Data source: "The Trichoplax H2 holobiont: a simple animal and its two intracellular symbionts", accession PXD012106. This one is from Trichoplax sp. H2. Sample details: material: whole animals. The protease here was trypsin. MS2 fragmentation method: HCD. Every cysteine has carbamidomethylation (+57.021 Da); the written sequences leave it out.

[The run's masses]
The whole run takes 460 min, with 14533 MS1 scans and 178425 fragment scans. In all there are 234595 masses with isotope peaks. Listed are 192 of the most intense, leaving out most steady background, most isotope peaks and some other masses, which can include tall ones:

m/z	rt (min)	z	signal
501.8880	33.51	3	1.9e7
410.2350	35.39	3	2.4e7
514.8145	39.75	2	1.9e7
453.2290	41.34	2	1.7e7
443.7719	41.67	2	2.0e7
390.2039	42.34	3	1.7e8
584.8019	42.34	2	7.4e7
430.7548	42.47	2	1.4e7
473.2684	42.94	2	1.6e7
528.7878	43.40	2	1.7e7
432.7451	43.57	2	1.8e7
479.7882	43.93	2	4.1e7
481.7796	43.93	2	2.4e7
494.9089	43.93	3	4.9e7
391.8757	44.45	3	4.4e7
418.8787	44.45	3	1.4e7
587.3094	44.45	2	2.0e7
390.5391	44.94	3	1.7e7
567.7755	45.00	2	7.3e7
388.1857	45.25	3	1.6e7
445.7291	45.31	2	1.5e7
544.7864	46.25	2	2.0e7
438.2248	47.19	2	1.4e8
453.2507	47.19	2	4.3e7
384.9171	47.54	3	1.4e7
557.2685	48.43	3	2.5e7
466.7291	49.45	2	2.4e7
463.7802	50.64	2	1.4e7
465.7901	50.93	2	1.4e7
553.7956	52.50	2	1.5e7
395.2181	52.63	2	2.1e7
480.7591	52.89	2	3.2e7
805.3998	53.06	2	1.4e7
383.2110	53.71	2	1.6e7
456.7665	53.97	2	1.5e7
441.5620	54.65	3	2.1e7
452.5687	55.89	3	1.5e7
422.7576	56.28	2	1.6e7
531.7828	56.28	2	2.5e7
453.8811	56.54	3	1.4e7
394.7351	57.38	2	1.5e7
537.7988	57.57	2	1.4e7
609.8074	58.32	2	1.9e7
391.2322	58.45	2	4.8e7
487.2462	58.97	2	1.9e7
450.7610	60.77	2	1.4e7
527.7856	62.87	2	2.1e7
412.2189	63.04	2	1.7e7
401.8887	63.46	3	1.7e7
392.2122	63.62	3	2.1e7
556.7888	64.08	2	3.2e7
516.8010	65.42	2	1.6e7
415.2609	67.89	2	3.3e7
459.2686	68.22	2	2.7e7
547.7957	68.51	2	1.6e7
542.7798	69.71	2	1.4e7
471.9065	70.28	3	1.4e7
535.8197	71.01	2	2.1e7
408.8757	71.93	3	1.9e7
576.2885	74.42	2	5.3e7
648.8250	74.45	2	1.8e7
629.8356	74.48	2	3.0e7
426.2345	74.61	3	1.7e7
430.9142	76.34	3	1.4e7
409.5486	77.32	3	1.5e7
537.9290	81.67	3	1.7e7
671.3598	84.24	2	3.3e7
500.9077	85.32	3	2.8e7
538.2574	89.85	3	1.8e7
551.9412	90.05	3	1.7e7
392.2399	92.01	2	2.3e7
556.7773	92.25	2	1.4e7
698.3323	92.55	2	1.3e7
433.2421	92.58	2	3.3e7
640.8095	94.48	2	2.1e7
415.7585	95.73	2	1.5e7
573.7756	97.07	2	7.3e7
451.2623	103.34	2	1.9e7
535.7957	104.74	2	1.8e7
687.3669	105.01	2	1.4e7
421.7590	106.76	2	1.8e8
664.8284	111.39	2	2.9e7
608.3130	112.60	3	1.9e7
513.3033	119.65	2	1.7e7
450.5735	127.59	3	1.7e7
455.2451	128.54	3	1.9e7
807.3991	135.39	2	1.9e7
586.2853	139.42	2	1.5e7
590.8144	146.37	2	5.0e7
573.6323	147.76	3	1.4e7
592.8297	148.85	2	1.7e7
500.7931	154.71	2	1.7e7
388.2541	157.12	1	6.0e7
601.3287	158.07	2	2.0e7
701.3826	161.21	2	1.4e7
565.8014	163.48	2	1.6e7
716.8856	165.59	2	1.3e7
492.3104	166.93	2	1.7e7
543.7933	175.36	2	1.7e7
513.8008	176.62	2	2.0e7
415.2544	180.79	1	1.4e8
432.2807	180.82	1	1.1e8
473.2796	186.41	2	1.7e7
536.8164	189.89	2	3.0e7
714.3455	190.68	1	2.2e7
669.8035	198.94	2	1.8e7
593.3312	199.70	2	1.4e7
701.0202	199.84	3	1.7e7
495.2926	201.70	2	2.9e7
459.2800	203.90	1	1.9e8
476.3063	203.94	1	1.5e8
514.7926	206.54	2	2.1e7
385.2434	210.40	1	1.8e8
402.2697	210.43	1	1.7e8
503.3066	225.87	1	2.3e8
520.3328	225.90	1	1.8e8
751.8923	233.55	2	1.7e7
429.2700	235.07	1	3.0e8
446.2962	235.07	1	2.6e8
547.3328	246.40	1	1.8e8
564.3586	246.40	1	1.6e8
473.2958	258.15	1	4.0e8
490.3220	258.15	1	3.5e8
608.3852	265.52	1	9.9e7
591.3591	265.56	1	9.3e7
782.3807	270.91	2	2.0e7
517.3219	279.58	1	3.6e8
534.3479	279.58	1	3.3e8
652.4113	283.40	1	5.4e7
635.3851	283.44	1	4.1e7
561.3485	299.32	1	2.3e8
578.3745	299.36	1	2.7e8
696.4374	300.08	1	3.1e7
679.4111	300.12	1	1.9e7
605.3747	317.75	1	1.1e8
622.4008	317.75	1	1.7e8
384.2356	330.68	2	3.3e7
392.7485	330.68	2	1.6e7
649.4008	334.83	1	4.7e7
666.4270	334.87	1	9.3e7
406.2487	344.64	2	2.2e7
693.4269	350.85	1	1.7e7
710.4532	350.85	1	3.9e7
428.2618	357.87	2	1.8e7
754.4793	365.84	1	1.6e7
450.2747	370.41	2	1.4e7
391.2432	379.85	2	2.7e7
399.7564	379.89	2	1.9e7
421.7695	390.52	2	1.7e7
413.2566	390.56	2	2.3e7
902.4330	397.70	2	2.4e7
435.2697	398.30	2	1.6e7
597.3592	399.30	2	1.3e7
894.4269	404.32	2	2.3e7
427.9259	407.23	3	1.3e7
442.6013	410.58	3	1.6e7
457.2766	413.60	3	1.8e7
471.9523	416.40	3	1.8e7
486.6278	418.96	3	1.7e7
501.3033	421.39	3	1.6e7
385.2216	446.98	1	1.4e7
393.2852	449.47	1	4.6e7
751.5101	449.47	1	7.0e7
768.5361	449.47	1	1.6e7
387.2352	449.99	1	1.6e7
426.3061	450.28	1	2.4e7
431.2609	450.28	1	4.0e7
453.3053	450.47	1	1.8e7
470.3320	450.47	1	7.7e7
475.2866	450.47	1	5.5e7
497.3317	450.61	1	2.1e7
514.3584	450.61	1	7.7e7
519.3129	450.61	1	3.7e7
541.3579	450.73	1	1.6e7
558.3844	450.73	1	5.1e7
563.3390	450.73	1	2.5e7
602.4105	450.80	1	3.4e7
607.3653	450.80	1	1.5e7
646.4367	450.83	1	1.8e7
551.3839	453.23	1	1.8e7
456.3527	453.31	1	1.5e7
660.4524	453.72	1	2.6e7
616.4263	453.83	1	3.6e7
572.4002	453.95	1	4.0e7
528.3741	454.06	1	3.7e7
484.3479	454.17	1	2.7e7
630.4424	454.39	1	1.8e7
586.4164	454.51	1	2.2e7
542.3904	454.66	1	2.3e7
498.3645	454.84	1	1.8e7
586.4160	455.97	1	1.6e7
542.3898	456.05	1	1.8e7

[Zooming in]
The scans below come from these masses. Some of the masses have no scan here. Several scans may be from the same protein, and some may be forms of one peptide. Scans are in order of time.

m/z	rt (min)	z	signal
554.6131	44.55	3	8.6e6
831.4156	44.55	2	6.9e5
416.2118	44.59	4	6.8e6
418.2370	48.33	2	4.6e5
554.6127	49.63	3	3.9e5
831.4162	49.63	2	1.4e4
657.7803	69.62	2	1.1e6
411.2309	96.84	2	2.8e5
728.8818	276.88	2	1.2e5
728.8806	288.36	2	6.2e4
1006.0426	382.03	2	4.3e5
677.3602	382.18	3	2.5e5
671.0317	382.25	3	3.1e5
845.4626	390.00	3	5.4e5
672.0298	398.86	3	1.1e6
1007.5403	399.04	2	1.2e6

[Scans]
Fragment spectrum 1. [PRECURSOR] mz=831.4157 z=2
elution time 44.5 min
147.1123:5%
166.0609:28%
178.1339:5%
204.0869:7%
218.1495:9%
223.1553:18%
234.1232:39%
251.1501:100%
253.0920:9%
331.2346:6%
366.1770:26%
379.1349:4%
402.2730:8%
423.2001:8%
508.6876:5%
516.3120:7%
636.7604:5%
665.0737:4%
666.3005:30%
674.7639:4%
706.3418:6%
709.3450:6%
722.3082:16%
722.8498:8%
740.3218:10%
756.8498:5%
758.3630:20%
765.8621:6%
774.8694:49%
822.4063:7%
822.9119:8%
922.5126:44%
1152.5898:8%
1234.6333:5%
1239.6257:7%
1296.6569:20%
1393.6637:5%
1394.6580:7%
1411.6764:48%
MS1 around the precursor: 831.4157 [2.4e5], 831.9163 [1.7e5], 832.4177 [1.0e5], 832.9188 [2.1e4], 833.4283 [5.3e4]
Match: IHDGSTEPATHNALAK (prob. 99%)
Protein: Clathrin heavy chain (TRIADDRAFT_51044, B3SAN9, Trichoplax adhaerens)
Fragment matches:
m/z 251.1501: b2
m/z 774.8694: y15++
m/z 1411.6764: y14
m/z 922.5126: y9
m/z 666.3005: b13++
m/z 366.1770: b3
m/z 758.3630: b15++
m/z 1296.6569: y13
m/z 223.1553: a2
m/z 722.3082: b7-H2O
m/z 740.3218: b7
m/z 253.0920: internal HD
m/z 218.1495: y2
m/z 722.8498: b14++
m/z 402.2730: y4
m/z 822.9119: precursor-NH3++
m/z 423.2001: b4
m/z 1152.5898: y11
m/z 1239.6257: y12
m/z 516.3120: y5
m/z 1394.6580: y14-NH3
m/z 822.4063: precursor-H2O++
m/z 331.2346: y3
m/z 706.3418: y14++
m/z 765.8621: y15-H2O++
m/z 1393.6637: y14-H2O
m/z 147.1123: y1

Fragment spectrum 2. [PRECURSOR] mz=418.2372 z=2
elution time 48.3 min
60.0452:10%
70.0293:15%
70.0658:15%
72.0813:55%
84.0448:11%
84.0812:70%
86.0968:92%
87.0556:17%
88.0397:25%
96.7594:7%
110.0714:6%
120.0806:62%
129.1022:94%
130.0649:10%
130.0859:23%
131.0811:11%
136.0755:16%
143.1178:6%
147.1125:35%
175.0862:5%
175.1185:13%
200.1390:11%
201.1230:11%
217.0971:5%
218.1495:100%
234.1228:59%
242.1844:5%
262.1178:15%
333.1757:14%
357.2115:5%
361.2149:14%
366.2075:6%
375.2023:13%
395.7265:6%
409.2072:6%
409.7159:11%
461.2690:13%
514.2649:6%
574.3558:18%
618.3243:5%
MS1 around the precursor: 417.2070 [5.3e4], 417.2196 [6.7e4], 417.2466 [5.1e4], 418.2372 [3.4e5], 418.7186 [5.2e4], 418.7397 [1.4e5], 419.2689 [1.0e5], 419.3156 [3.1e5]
Match: NFLKDAK (prob. 99%)
Protein: Clathrin heavy chain (TRIADDRAFT_51044, B3SAN9, Trichoplax adhaerens)
Fragment matches:
m/z 218.1495: y2
m/z 129.1022: y1-H2O
m/z 86.0968: immonium L/I
m/z 84.0812: immonium K-NH3
m/z 120.0806: immonium F
m/z 234.1228: a2
m/z 147.1125: y1
m/z 88.0397: immonium D
m/z 130.0859: y1-NH3
m/z 574.3558: y5
m/z 87.0556: a1
m/z 262.1178: b2
m/z 361.2149: y6++
m/z 333.1757: y3
m/z 375.2023: b3
m/z 461.2690: y4
m/z 200.1390: y2-H2O
m/z 201.1230: y2-NH3
m/z 357.2115: internal LKD
m/z 618.3243: b5
m/z 242.1844: internal LK

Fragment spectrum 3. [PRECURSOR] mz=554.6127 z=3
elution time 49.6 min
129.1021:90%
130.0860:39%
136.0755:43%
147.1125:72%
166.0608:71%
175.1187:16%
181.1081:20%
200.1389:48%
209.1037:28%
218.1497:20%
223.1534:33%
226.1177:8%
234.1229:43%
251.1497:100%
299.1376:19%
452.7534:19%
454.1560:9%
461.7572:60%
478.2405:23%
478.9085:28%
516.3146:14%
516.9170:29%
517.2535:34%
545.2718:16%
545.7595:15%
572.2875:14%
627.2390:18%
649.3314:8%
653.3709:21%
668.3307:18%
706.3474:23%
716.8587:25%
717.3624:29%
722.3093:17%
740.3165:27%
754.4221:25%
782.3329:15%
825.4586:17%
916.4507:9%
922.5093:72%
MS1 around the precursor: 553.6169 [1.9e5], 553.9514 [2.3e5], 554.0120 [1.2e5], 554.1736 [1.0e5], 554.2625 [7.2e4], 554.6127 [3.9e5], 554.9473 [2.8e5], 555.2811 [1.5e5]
The same neutral mass as scan 1, in a different charge state, but 5 min later. Shared peaks include scan 1's b2, b7, y1, y2, y5, y9 and y14++.
Match: IHDGSTEPATHNALAK (prob. 99%)
Protein: Clathrin heavy chain (TRIADDRAFT_51044, B3SAN9, Trichoplax adhaerens)
Fragment matches:
m/z 251.1497: b2
m/z 129.1021: y1-H2O
m/z 922.5093: y9
m/z 147.1125: y1
m/z 461.7572: y9++
m/z 200.1389: y2-H2O
m/z 130.0860: y1-NH3
m/z 517.2535: y15+++ 13C
m/z 223.1534: a2
m/z 516.9170: y15+++
m/z 740.3165: b7
m/z 754.4221: y7
m/z 706.3474: y14++
m/z 653.3709: y6
m/z 218.1497: y2
m/z 452.7534: y9-H2O++
m/z 825.4586: y8
m/z 722.3093: b7-H2O
m/z 516.3146: y5

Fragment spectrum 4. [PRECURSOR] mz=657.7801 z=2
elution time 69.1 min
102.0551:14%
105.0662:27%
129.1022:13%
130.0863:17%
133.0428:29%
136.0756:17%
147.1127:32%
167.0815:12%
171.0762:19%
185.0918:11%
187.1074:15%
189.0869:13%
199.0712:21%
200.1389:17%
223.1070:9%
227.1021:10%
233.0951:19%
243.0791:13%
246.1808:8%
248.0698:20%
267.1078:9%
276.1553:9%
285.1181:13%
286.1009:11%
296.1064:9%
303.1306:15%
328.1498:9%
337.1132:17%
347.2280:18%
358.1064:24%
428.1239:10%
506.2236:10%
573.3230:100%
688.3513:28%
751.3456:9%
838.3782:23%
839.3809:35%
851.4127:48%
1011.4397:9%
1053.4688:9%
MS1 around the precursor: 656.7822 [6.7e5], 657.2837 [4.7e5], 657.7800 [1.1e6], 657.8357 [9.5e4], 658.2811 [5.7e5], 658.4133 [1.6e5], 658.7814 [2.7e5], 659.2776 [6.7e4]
Match: ESSCYDPETVK (prob. 99%)
Protein: Clathrin heavy chain (TRIADDRAFT_51044, B3SAN9, Trichoplax adhaerens)
Fragment matches:
m/z 573.3230: y5
m/z 851.4127: y7
m/z 147.1127: y1
m/z 133.0428: immonium C(cam)
m/z 688.3513: y6
m/z 199.0712: b2-H2O
m/z 248.0698: internal SC
m/z 347.2280: y3
m/z 130.0863: y1-NH3
m/z 136.0756: immonium Y
m/z 102.0551: a1
m/z 129.1022: y1-H2O
m/z 189.0869: a2
m/z 286.1009: b3-H2O
m/z 227.1021: internal PE
m/z 506.2236: y8++
m/z 328.1498: internal PET
m/z 1011.4397: y8
m/z 246.1808: y2

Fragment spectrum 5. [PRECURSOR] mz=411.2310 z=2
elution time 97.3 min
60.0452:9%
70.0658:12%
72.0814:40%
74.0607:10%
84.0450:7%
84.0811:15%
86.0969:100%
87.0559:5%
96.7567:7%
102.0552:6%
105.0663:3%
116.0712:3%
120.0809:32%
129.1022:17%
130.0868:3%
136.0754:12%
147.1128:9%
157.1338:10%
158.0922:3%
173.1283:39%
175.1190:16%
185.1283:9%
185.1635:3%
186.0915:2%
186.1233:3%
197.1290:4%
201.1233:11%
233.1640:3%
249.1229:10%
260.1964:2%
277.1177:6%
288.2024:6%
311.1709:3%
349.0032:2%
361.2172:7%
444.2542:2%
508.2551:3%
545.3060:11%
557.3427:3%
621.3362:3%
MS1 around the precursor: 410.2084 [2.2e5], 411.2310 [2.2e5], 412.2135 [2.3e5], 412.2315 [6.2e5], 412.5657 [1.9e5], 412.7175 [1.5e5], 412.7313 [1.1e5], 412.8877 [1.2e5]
Match: SLIM(ox)SVR (prob. 95%)
Protein: Clathrin heavy chain (TRIADDRAFT_51044, B3SAN9, Trichoplax adhaerens)
Fragment matches:
m/z 86.0969: immonium L/I
m/z 72.0814: immonium V
m/z 173.1283: a2
m/z 175.1190: y1
m/z 201.1233: b2
m/z 60.0452: a1
m/z 361.2172: y3
m/z 508.2551: y4
m/z 621.3362: y5
m/z 311.1709: y5++
m/z 557.3427: y5-CH4SO
m/z 158.0922: y1-NH3
m/z 444.2542: y4-CH4SO

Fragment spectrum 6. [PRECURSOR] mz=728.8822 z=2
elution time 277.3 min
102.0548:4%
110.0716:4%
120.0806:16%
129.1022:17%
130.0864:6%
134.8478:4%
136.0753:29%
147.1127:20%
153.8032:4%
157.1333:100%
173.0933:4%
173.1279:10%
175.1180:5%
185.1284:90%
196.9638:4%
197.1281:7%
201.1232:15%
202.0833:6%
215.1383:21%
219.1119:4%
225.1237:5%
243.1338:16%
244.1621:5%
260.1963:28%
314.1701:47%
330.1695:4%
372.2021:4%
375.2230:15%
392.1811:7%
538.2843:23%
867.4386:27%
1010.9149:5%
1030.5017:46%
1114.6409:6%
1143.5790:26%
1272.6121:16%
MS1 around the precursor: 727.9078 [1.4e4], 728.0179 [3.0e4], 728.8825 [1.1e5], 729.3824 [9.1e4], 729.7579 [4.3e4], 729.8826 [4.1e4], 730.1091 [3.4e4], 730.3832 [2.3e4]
Match: ALELYTDIYDIK (prob. 99%)
Protein: Clathrin heavy chain (TRIADDRAFT_51044, B3SAN9, Trichoplax adhaerens)
Fragment matches:
m/z 157.1333: a2
m/z 185.1284: b2
m/z 314.1701: b3
m/z 1030.5017: y8
m/z 136.0753: immonium Y
m/z 260.1963: y2
m/z 867.4386: y7
m/z 1143.5790: y9
m/z 538.2843: y4
m/z 215.1383: internal LE-CO
m/z 147.1127: y1
m/z 129.1022: y1-H2O
m/z 243.1338: internal LE
m/z 1272.6121: y10
m/z 375.2230: y3
m/z 392.1811: internal DIY
m/z 130.0864: y1-NH3
m/z 225.1237: internal LE-H2O
m/z 102.0548: immonium E

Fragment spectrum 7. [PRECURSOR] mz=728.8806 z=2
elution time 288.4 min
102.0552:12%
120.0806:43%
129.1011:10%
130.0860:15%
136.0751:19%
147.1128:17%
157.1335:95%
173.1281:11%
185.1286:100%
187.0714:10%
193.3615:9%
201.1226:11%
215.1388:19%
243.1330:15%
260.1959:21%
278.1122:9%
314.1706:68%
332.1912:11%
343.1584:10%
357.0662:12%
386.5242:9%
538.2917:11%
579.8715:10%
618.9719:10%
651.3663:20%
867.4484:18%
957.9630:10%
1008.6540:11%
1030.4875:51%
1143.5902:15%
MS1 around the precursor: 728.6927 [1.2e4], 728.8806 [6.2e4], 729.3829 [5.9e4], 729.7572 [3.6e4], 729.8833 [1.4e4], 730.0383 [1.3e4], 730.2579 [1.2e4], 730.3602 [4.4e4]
Same precursor as scan 6, but 11 min later. Shared peaks include that scan's b2, b3, y1, y2, y4, y7 and y9.
Match: ALELYTDIYDIK (prob. 99%)
Protein: Clathrin heavy chain (TRIADDRAFT_51044, B3SAN9, Trichoplax adhaerens)
Fragment matches:
m/z 185.1286: b2
m/z 157.1335: a2
m/z 314.1706: b3
m/z 260.1959: y2
m/z 651.3663: y5
m/z 136.0751: immonium Y
m/z 215.1388: internal LE-CO
m/z 867.4484: y7
m/z 147.1128: y1
m/z 1143.5902: y9
m/z 130.0860: y1-NH3
m/z 243.1330: internal LE
m/z 102.0552: immonium E
m/z 538.2917: y4
m/z 129.1011: y1-H2O

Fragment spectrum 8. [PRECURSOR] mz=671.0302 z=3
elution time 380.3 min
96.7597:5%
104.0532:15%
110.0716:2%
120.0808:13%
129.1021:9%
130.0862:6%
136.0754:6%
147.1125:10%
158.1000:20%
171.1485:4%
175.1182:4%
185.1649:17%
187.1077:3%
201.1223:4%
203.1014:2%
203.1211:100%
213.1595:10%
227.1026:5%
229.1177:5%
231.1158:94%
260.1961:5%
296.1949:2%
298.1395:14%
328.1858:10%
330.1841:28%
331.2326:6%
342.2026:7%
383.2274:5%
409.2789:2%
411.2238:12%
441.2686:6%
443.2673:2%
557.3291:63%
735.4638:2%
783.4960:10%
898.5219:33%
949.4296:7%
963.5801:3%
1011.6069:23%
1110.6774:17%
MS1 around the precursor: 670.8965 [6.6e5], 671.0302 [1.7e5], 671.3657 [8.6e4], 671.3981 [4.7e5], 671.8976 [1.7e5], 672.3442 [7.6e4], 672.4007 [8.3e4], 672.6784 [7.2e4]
Match: LPVVVGGLLDVDCGEDIIK (prob. 90%)
Protein: Clathrin heavy chain (TRIADDRAFT_51044, B3SAN9, Trichoplax adhaerens)
Fragment matches:
m/z 147.1125: y1
m/z 129.1021: y1-H2O
m/z 949.4296: y8
m/z 130.0862: y1-NH3
m/z 260.1961: y2
m/z 963.5801: b10
m/z 409.2789: b4
m/z 735.4638: b8
Likely interfering peptide: MVVLDLIPEAIK/2 at m/z 670.90, with b2 231.1158, b3 330.1841, y3 331.2326, b4 443.2673, y5 557.3291, y7 783.4960, y8 898.5219, y9 1011.6069, y10 1110.6774

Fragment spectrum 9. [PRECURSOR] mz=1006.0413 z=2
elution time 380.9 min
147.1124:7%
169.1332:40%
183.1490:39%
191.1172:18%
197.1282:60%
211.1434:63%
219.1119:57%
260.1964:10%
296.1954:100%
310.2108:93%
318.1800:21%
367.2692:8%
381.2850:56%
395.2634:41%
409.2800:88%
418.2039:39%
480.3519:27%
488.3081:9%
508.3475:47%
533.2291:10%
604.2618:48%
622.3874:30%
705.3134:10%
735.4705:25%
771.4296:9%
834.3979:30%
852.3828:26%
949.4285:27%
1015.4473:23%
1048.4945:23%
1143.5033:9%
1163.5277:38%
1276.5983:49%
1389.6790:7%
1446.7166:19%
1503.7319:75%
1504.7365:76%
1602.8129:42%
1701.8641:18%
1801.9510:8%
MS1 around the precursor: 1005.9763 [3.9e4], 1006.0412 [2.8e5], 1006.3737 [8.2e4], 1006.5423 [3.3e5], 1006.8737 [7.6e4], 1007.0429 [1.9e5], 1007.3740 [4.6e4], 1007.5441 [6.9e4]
The same neutral mass as scan 8, at another charge. Recurring here: that scan's b4, b8, y1, y2 and y8.
Match: LPVVVGGLLDVDCGEDIIK (prob. 99%)
Protein: Clathrin heavy chain (TRIADDRAFT_51044, B3SAN9, Trichoplax adhaerens)
Fragment matches:
m/z 296.1954: internal PVV
m/z 310.2108: b3
m/z 409.2800: b4
m/z 1504.7365: y14 13C
m/z 1503.7319: y14
m/z 211.1434: b2
m/z 197.1282: internal PV
m/z 381.2850: a4
m/z 1276.5983: y11
m/z 508.3475: b5
m/z 1602.8129: y15
m/z 395.2634: internal PVVV
m/z 169.1332: internal PV-CO
m/z 183.1490: a2
m/z 1163.5277: y10
m/z 622.3874: b7
m/z 834.3979: y7
m/z 480.3519: a5
m/z 949.4285: y8
m/z 735.4705: b8
m/z 1048.4945: y9
m/z 1446.7166: y13
m/z 1701.8641: y16
m/z 260.1964: y2
m/z 488.3081: y4
m/z 1389.6790: y12
m/z 147.1124: y1

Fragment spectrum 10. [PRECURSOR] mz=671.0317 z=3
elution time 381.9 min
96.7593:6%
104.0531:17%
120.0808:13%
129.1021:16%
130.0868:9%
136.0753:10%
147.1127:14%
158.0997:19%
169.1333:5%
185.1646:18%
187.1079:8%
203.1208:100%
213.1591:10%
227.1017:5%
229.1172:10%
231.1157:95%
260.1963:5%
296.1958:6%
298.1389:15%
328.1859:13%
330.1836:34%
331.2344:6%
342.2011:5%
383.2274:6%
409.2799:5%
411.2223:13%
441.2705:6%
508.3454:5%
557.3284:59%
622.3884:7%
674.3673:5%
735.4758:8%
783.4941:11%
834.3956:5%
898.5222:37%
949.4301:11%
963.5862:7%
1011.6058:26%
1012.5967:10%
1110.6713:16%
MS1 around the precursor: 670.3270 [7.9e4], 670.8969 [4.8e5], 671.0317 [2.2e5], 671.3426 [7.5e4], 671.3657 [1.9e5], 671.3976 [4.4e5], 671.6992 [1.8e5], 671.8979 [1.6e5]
Same precursor as scan 8, but 2 min later. Shared peaks include that scan's b4, b8, b10, y1, y2 and y8.
Match: LPVVVGGLLDVDCGEDIIK (prob. 90%)
Protein: Clathrin heavy chain (TRIADDRAFT_51044, B3SAN9, Trichoplax adhaerens)
Fragment matches:
m/z 129.1021: y1-H2O
m/z 147.1127: y1
m/z 949.4301: y8
m/z 130.0868: y1-NH3
m/z 735.4758: b8
m/z 622.3884: b7
m/z 963.5862: b10
m/z 260.1963: y2
m/z 834.3956: y7
m/z 409.2799: b4
m/z 674.3673: y6
m/z 508.3454: b5
Likely interfering peptide: MVVLDLIPEAIK/2 at m/z 670.90, with b2 231.1157, b3 330.1836, y3 331.2344, y5 557.3284, y7 783.4941, y8 898.5222, y9 1011.6058, y10 1110.6713

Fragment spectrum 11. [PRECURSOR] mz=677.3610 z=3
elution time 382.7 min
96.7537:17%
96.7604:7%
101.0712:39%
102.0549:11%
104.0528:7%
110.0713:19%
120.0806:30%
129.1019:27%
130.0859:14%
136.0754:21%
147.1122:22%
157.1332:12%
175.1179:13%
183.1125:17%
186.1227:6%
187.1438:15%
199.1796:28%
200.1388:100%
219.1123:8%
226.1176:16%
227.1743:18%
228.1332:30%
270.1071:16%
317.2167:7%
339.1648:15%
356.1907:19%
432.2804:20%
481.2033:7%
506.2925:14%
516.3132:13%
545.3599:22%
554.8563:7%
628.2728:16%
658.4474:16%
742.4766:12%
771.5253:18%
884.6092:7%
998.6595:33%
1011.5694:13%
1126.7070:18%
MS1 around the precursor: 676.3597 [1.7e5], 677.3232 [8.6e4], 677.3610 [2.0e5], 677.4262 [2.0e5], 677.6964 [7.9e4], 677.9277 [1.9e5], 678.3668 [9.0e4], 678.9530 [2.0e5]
Match: LLEMNLM(ox)SAPQVADAILGK (prob. 35%) / LLEM(ox)NLMSAPQVADAILGK (prob. 25%) / none of these (prob. 40%)
The fragments leave the site open.
Protein: Clathrin heavy chain (TRIADDRAFT_51044, B3SAN9, Trichoplax adhaerens), if the peptide is right
Fragment matches (best match):
m/z 101.0712: immonium Q
m/z 199.1796: a2
m/z 129.1019: y1-H2O
m/z 147.1122: y1
m/z 227.1743: b2
m/z 506.2925: y10++
m/z 130.0859: y1-NH3
m/z 1011.5694: y10
m/z 102.0549: immonium E
m/z 317.2167: y3
m/z 104.0528: immonium M
m/z 186.1227: y2-H2O
Likely interfering peptide: NLQNLLILTAIK/2 at m/z 677.43, with b2 228.1332, b3 356.1907, y4 432.2804, y5 545.3599, y6 658.4474, y7 771.5253, y8 884.6092, y9 998.6595, y10 1126.7070

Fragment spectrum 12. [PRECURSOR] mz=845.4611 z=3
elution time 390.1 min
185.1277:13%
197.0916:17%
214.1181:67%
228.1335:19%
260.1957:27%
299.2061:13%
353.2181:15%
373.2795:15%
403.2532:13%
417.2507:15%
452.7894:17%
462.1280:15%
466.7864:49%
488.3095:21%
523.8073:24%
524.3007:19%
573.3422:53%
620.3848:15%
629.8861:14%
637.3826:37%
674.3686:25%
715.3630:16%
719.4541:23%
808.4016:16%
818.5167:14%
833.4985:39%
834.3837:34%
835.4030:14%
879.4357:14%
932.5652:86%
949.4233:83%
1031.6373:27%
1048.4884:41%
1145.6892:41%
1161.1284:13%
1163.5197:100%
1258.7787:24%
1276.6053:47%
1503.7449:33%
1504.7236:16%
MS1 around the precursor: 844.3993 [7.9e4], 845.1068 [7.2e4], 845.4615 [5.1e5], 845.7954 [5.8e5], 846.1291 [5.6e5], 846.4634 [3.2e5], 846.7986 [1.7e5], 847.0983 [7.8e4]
Against scan 10, the neutral mass is about 523.29 Da heavier. Shared peaks include scan 10's y2, y6 and y8. Shifted by that mass: that scan's b4 to 932.5652 (b9 here), b5 to 1031.6373 (b10 here), b7 to 1145.6892 (b12 here), b8 to 1258.7787 (b13 here).
Match: VNPGRLPVVVGGLLDVDCGEDIIK (prob. 99%)
Protein: Clathrin heavy chain (TRIADDRAFT_51044, B3SAN9, Trichoplax adhaerens)
Fragment matches:
m/z 1163.5197: y10
m/z 932.5652: b9
m/z 949.4233: y8
m/z 214.1181: b2
m/z 573.3422: b12++
m/z 466.7864: b9++
m/z 1276.6053: y11
m/z 1048.4884: y9
m/z 1145.6892: b12
m/z 833.4985: b8
m/z 637.3826: b6
m/z 1503.7449: y14
m/z 260.1957: y2
m/z 1031.6373: b10
m/z 674.3686: y6
m/z 1258.7787: b13
m/z 488.3095: y4
m/z 228.1335: internal GGL
m/z 524.3007: b5
m/z 197.0916: b2-NH3
m/z 417.2507: b8++
m/z 620.3848: internal PGRLPV
m/z 373.2795: y3
m/z 462.1280: internal DCGE
m/z 629.8861: b13++
m/z 1161.1284: y22++

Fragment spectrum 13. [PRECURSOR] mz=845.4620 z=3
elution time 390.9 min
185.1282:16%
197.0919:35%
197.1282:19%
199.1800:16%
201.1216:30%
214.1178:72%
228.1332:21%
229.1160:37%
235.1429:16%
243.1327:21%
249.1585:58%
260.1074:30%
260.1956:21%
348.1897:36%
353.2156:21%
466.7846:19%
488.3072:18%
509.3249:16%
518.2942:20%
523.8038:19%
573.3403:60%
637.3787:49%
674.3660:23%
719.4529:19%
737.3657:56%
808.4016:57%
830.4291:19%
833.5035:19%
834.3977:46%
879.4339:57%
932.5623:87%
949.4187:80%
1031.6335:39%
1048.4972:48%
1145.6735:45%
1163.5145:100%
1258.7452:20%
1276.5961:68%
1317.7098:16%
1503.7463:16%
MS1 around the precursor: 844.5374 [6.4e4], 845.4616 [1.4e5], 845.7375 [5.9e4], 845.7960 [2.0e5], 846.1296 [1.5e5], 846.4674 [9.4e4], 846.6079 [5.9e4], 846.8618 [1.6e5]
The same precursor as scan 12. Shared peaks include that scan's y2, y4, y6, y8, y9, y10, y11 and y14.
Match: VNPGRLPVVVGGLLDVDCGEDIIK (prob. 99%)
Protein: Clathrin heavy chain (TRIADDRAFT_51044, B3SAN9, Trichoplax adhaerens)
Fragment matches:
m/z 1163.5145: y10
m/z 932.5623: b9
m/z 949.4187: y8
m/z 214.1178: b2
m/z 1276.5961: y11
m/z 573.3403: b12++
m/z 637.3787: b6
m/z 1048.4972: y9
m/z 834.3977: y7
m/z 1145.6735: b12
m/z 1031.6335: b10
m/z 229.1160: internal LD
m/z 197.0919: b2-NH3
m/z 201.1216: internal LD-CO
m/z 674.3660: y6
m/z 228.1332: internal GGL
m/z 260.1956: y2
m/z 1258.7452: b13
m/z 466.7846: b9++
m/z 833.5035: b8
m/z 197.1282: internal PV
m/z 488.3072: y4
m/z 1503.7463: y14

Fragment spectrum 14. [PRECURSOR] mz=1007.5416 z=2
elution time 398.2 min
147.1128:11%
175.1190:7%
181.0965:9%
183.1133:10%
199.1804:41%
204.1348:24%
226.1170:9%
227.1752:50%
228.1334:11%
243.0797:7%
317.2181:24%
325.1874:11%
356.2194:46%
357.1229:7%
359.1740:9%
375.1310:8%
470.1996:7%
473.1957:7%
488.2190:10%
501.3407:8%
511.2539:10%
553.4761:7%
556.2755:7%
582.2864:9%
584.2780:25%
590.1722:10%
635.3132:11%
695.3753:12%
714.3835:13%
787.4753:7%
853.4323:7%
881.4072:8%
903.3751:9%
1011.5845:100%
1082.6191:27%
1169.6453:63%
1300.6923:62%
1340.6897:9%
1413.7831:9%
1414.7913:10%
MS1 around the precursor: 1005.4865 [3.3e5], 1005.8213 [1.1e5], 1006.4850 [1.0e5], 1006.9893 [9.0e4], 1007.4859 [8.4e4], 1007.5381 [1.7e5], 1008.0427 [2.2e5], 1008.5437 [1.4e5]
Match: LLEMNLMSAPQVADAILGK (prob. 99%)
Protein: Clathrin heavy chain (TRIADDRAFT_51044, B3SAN9, Trichoplax adhaerens)
Fragment matches:
m/z 1011.5845: y10
m/z 1169.6453: y12
m/z 1300.6923: y13
m/z 227.1752: b2
m/z 356.2194: b3
m/z 199.1804: a2
m/z 1082.6191: y11
m/z 584.2780: b5-NH3
m/z 204.1348: y2
m/z 317.2181: y3
m/z 714.3835: b6
m/z 228.1334: internal NL
m/z 147.1128: y1
m/z 325.1874: internal PQV
m/z 1414.7913: y14 13C
m/z 488.2190: internal LEMN
m/z 511.2539: internal PQVAD
m/z 359.1740: internal MNL
m/z 582.2864: internal PQVADA
m/z 226.1170: internal PQ
m/z 1413.7831: y14
m/z 501.3407: y5
m/z 375.1310: internal EMN
m/z 357.1229: internal EMN-H2O

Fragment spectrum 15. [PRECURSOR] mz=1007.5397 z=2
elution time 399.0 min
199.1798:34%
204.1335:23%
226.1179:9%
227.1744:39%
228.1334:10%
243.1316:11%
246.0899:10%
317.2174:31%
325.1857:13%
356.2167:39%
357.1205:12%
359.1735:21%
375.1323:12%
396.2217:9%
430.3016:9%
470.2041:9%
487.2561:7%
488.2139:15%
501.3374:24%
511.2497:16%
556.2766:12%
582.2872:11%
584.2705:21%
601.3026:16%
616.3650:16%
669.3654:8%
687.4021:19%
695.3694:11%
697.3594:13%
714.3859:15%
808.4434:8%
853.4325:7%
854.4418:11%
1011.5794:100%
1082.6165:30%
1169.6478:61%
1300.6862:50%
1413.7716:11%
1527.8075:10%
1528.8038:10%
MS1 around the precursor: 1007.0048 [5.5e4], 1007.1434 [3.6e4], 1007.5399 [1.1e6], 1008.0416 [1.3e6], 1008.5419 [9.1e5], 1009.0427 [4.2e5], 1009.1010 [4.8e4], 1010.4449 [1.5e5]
Same precursor as scan 14. Recurring here: that scan's y2, y3, y5, y10, y11, y12, y13 and y14.
Match: LLEMNLMSAPQVADAILGK (prob. 99%)
Protein: Clathrin heavy chain (TRIADDRAFT_51044, B3SAN9, Trichoplax adhaerens)
Fragment matches:
m/z 1011.5794: y10
m/z 1169.6478: y12
m/z 1300.6862: y13
m/z 356.2167: b3
m/z 227.1744: b2
m/z 199.1798: a2
m/z 317.2174: y3
m/z 1082.6165: y11
m/z 501.3374: y5
m/z 204.1335: y2
m/z 584.2705: b5-NH3
m/z 359.1735: internal MNL
m/z 687.4021: y7
m/z 616.3650: y6
m/z 511.2497: internal PQVAD
m/z 601.3026: b5
m/z 488.2139: internal LEMN
m/z 714.3859: b6
m/z 697.3594: b6-NH3
m/z 325.1857: internal PQV
m/z 375.1323: internal EMN
m/z 357.1205: internal EMN-H2O
m/z 582.2872: internal PQVADA
m/z 1413.7716: y14
m/z 243.1316: internal LE
m/z 1528.8038: y15 13C
m/z 1527.8075: y15
m/z 228.1334: internal NL
m/z 246.0899: internal MN
m/z 430.3016: y4
m/z 226.1179: internal PQ
m/z 396.2217: internal APQV
m/z 487.2561: b4

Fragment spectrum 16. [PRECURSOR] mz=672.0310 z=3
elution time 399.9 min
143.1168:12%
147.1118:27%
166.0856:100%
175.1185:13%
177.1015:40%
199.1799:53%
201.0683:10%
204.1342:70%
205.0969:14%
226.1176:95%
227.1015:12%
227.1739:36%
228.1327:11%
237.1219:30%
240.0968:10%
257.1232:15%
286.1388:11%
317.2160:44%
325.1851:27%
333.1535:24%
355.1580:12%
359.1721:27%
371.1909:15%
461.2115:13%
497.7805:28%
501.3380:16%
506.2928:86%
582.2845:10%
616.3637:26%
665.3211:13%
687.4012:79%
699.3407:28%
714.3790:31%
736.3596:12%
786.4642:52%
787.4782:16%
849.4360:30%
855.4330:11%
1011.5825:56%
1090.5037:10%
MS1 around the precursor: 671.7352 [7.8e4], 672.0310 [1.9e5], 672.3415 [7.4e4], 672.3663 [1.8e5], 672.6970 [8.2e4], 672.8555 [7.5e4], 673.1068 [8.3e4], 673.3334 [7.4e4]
Same neutral mass as scan 14, at another charge, but 2 min later. Shared peaks include scan 14's b2, b6, y1, y2, y3, y5 and y10.
Match: LLEMNLMSAPQVADAILGK (prob. 99%)
Protein: Clathrin heavy chain (TRIADDRAFT_51044, B3SAN9, Trichoplax adhaerens)
Fragment matches:
m/z 226.1176: internal PQ
m/z 506.2928: y10++
m/z 687.4012: y7
m/z 204.1342: y2
m/z 1011.5825: y10
m/z 199.1799: a2
m/z 786.4642: y8
m/z 317.2160: y3
m/z 227.1739: b2
m/z 714.3790: b6
m/z 497.7805: y10-NH3++
m/z 359.1721: internal MNL
m/z 147.1118: y1
m/z 325.1851: internal PQV
m/z 616.3637: y6
m/z 501.3380: y5
m/z 371.1909: internal ADAI
m/z 228.1327: internal NL
m/z 286.1388: internal VAD
m/z 582.2845: internal PQVADA

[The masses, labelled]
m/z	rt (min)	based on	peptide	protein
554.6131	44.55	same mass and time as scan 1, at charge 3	IHDGSTEPATHNALAK	Clathrin heavy chain (B3SAN9)
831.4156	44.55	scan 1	IHDGSTEPATHNALAK	Clathrin heavy chain (B3SAN9)
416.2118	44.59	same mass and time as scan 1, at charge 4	IHDGSTEPATHNALAK	Clathrin heavy chain (B3SAN9)
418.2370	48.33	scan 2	NFLKDAK	Clathrin heavy chain (B3SAN9)
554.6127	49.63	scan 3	IHDGSTEPATHNALAK	Clathrin heavy chain (B3SAN9)
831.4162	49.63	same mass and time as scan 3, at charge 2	IHDGSTEPATHNALAK	Clathrin heavy chain (B3SAN9)
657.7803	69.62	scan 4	ESSCYDPETVK	Clathrin heavy chain (B3SAN9)
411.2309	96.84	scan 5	SLIM(ox)SVR	Clathrin heavy chain (B3SAN9)
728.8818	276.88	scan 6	ALELYTDIYDIK	Clathrin heavy chain (B3SAN9)
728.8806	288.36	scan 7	ALELYTDIYDIK	Clathrin heavy chain (B3SAN9)
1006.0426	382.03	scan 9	LPVVVGGLLDVDCGEDIIK	Clathrin heavy chain (B3SAN9)
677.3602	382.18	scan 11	LLEMNLM(ox)SAPQVADAILGK (only a guess)	Clathrin heavy chain (B3SAN9), if the peptide is right
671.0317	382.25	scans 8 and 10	LPVVVGGLLDVDCGEDIIK	Clathrin heavy chain (B3SAN9)
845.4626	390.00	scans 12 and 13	VNPGRLPVVVGGLLDVDCGEDIIK	Clathrin heavy chain (B3SAN9)
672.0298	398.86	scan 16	LLEMNLMSAPQVADAILGK	Clathrin heavy chain (B3SAN9)
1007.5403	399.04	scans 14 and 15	LLEMNLMSAPQVADAILGK	Clathrin heavy chain (B3SAN9)

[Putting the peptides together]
- Scans 1, 2, 3, 4, 5, 6, 7, 8, 9, 10, 12, 13, 14, 15 and 16: 8 peptides of Clathrin heavy chain (TRIADDRAFT_51044, B3SAN9, Trichoplax adhaerens). These scans cover residues 586-604, 628-639, 752-769, 809-839 and 868-883 of its 1690 residues. Scan 11 may belong here too.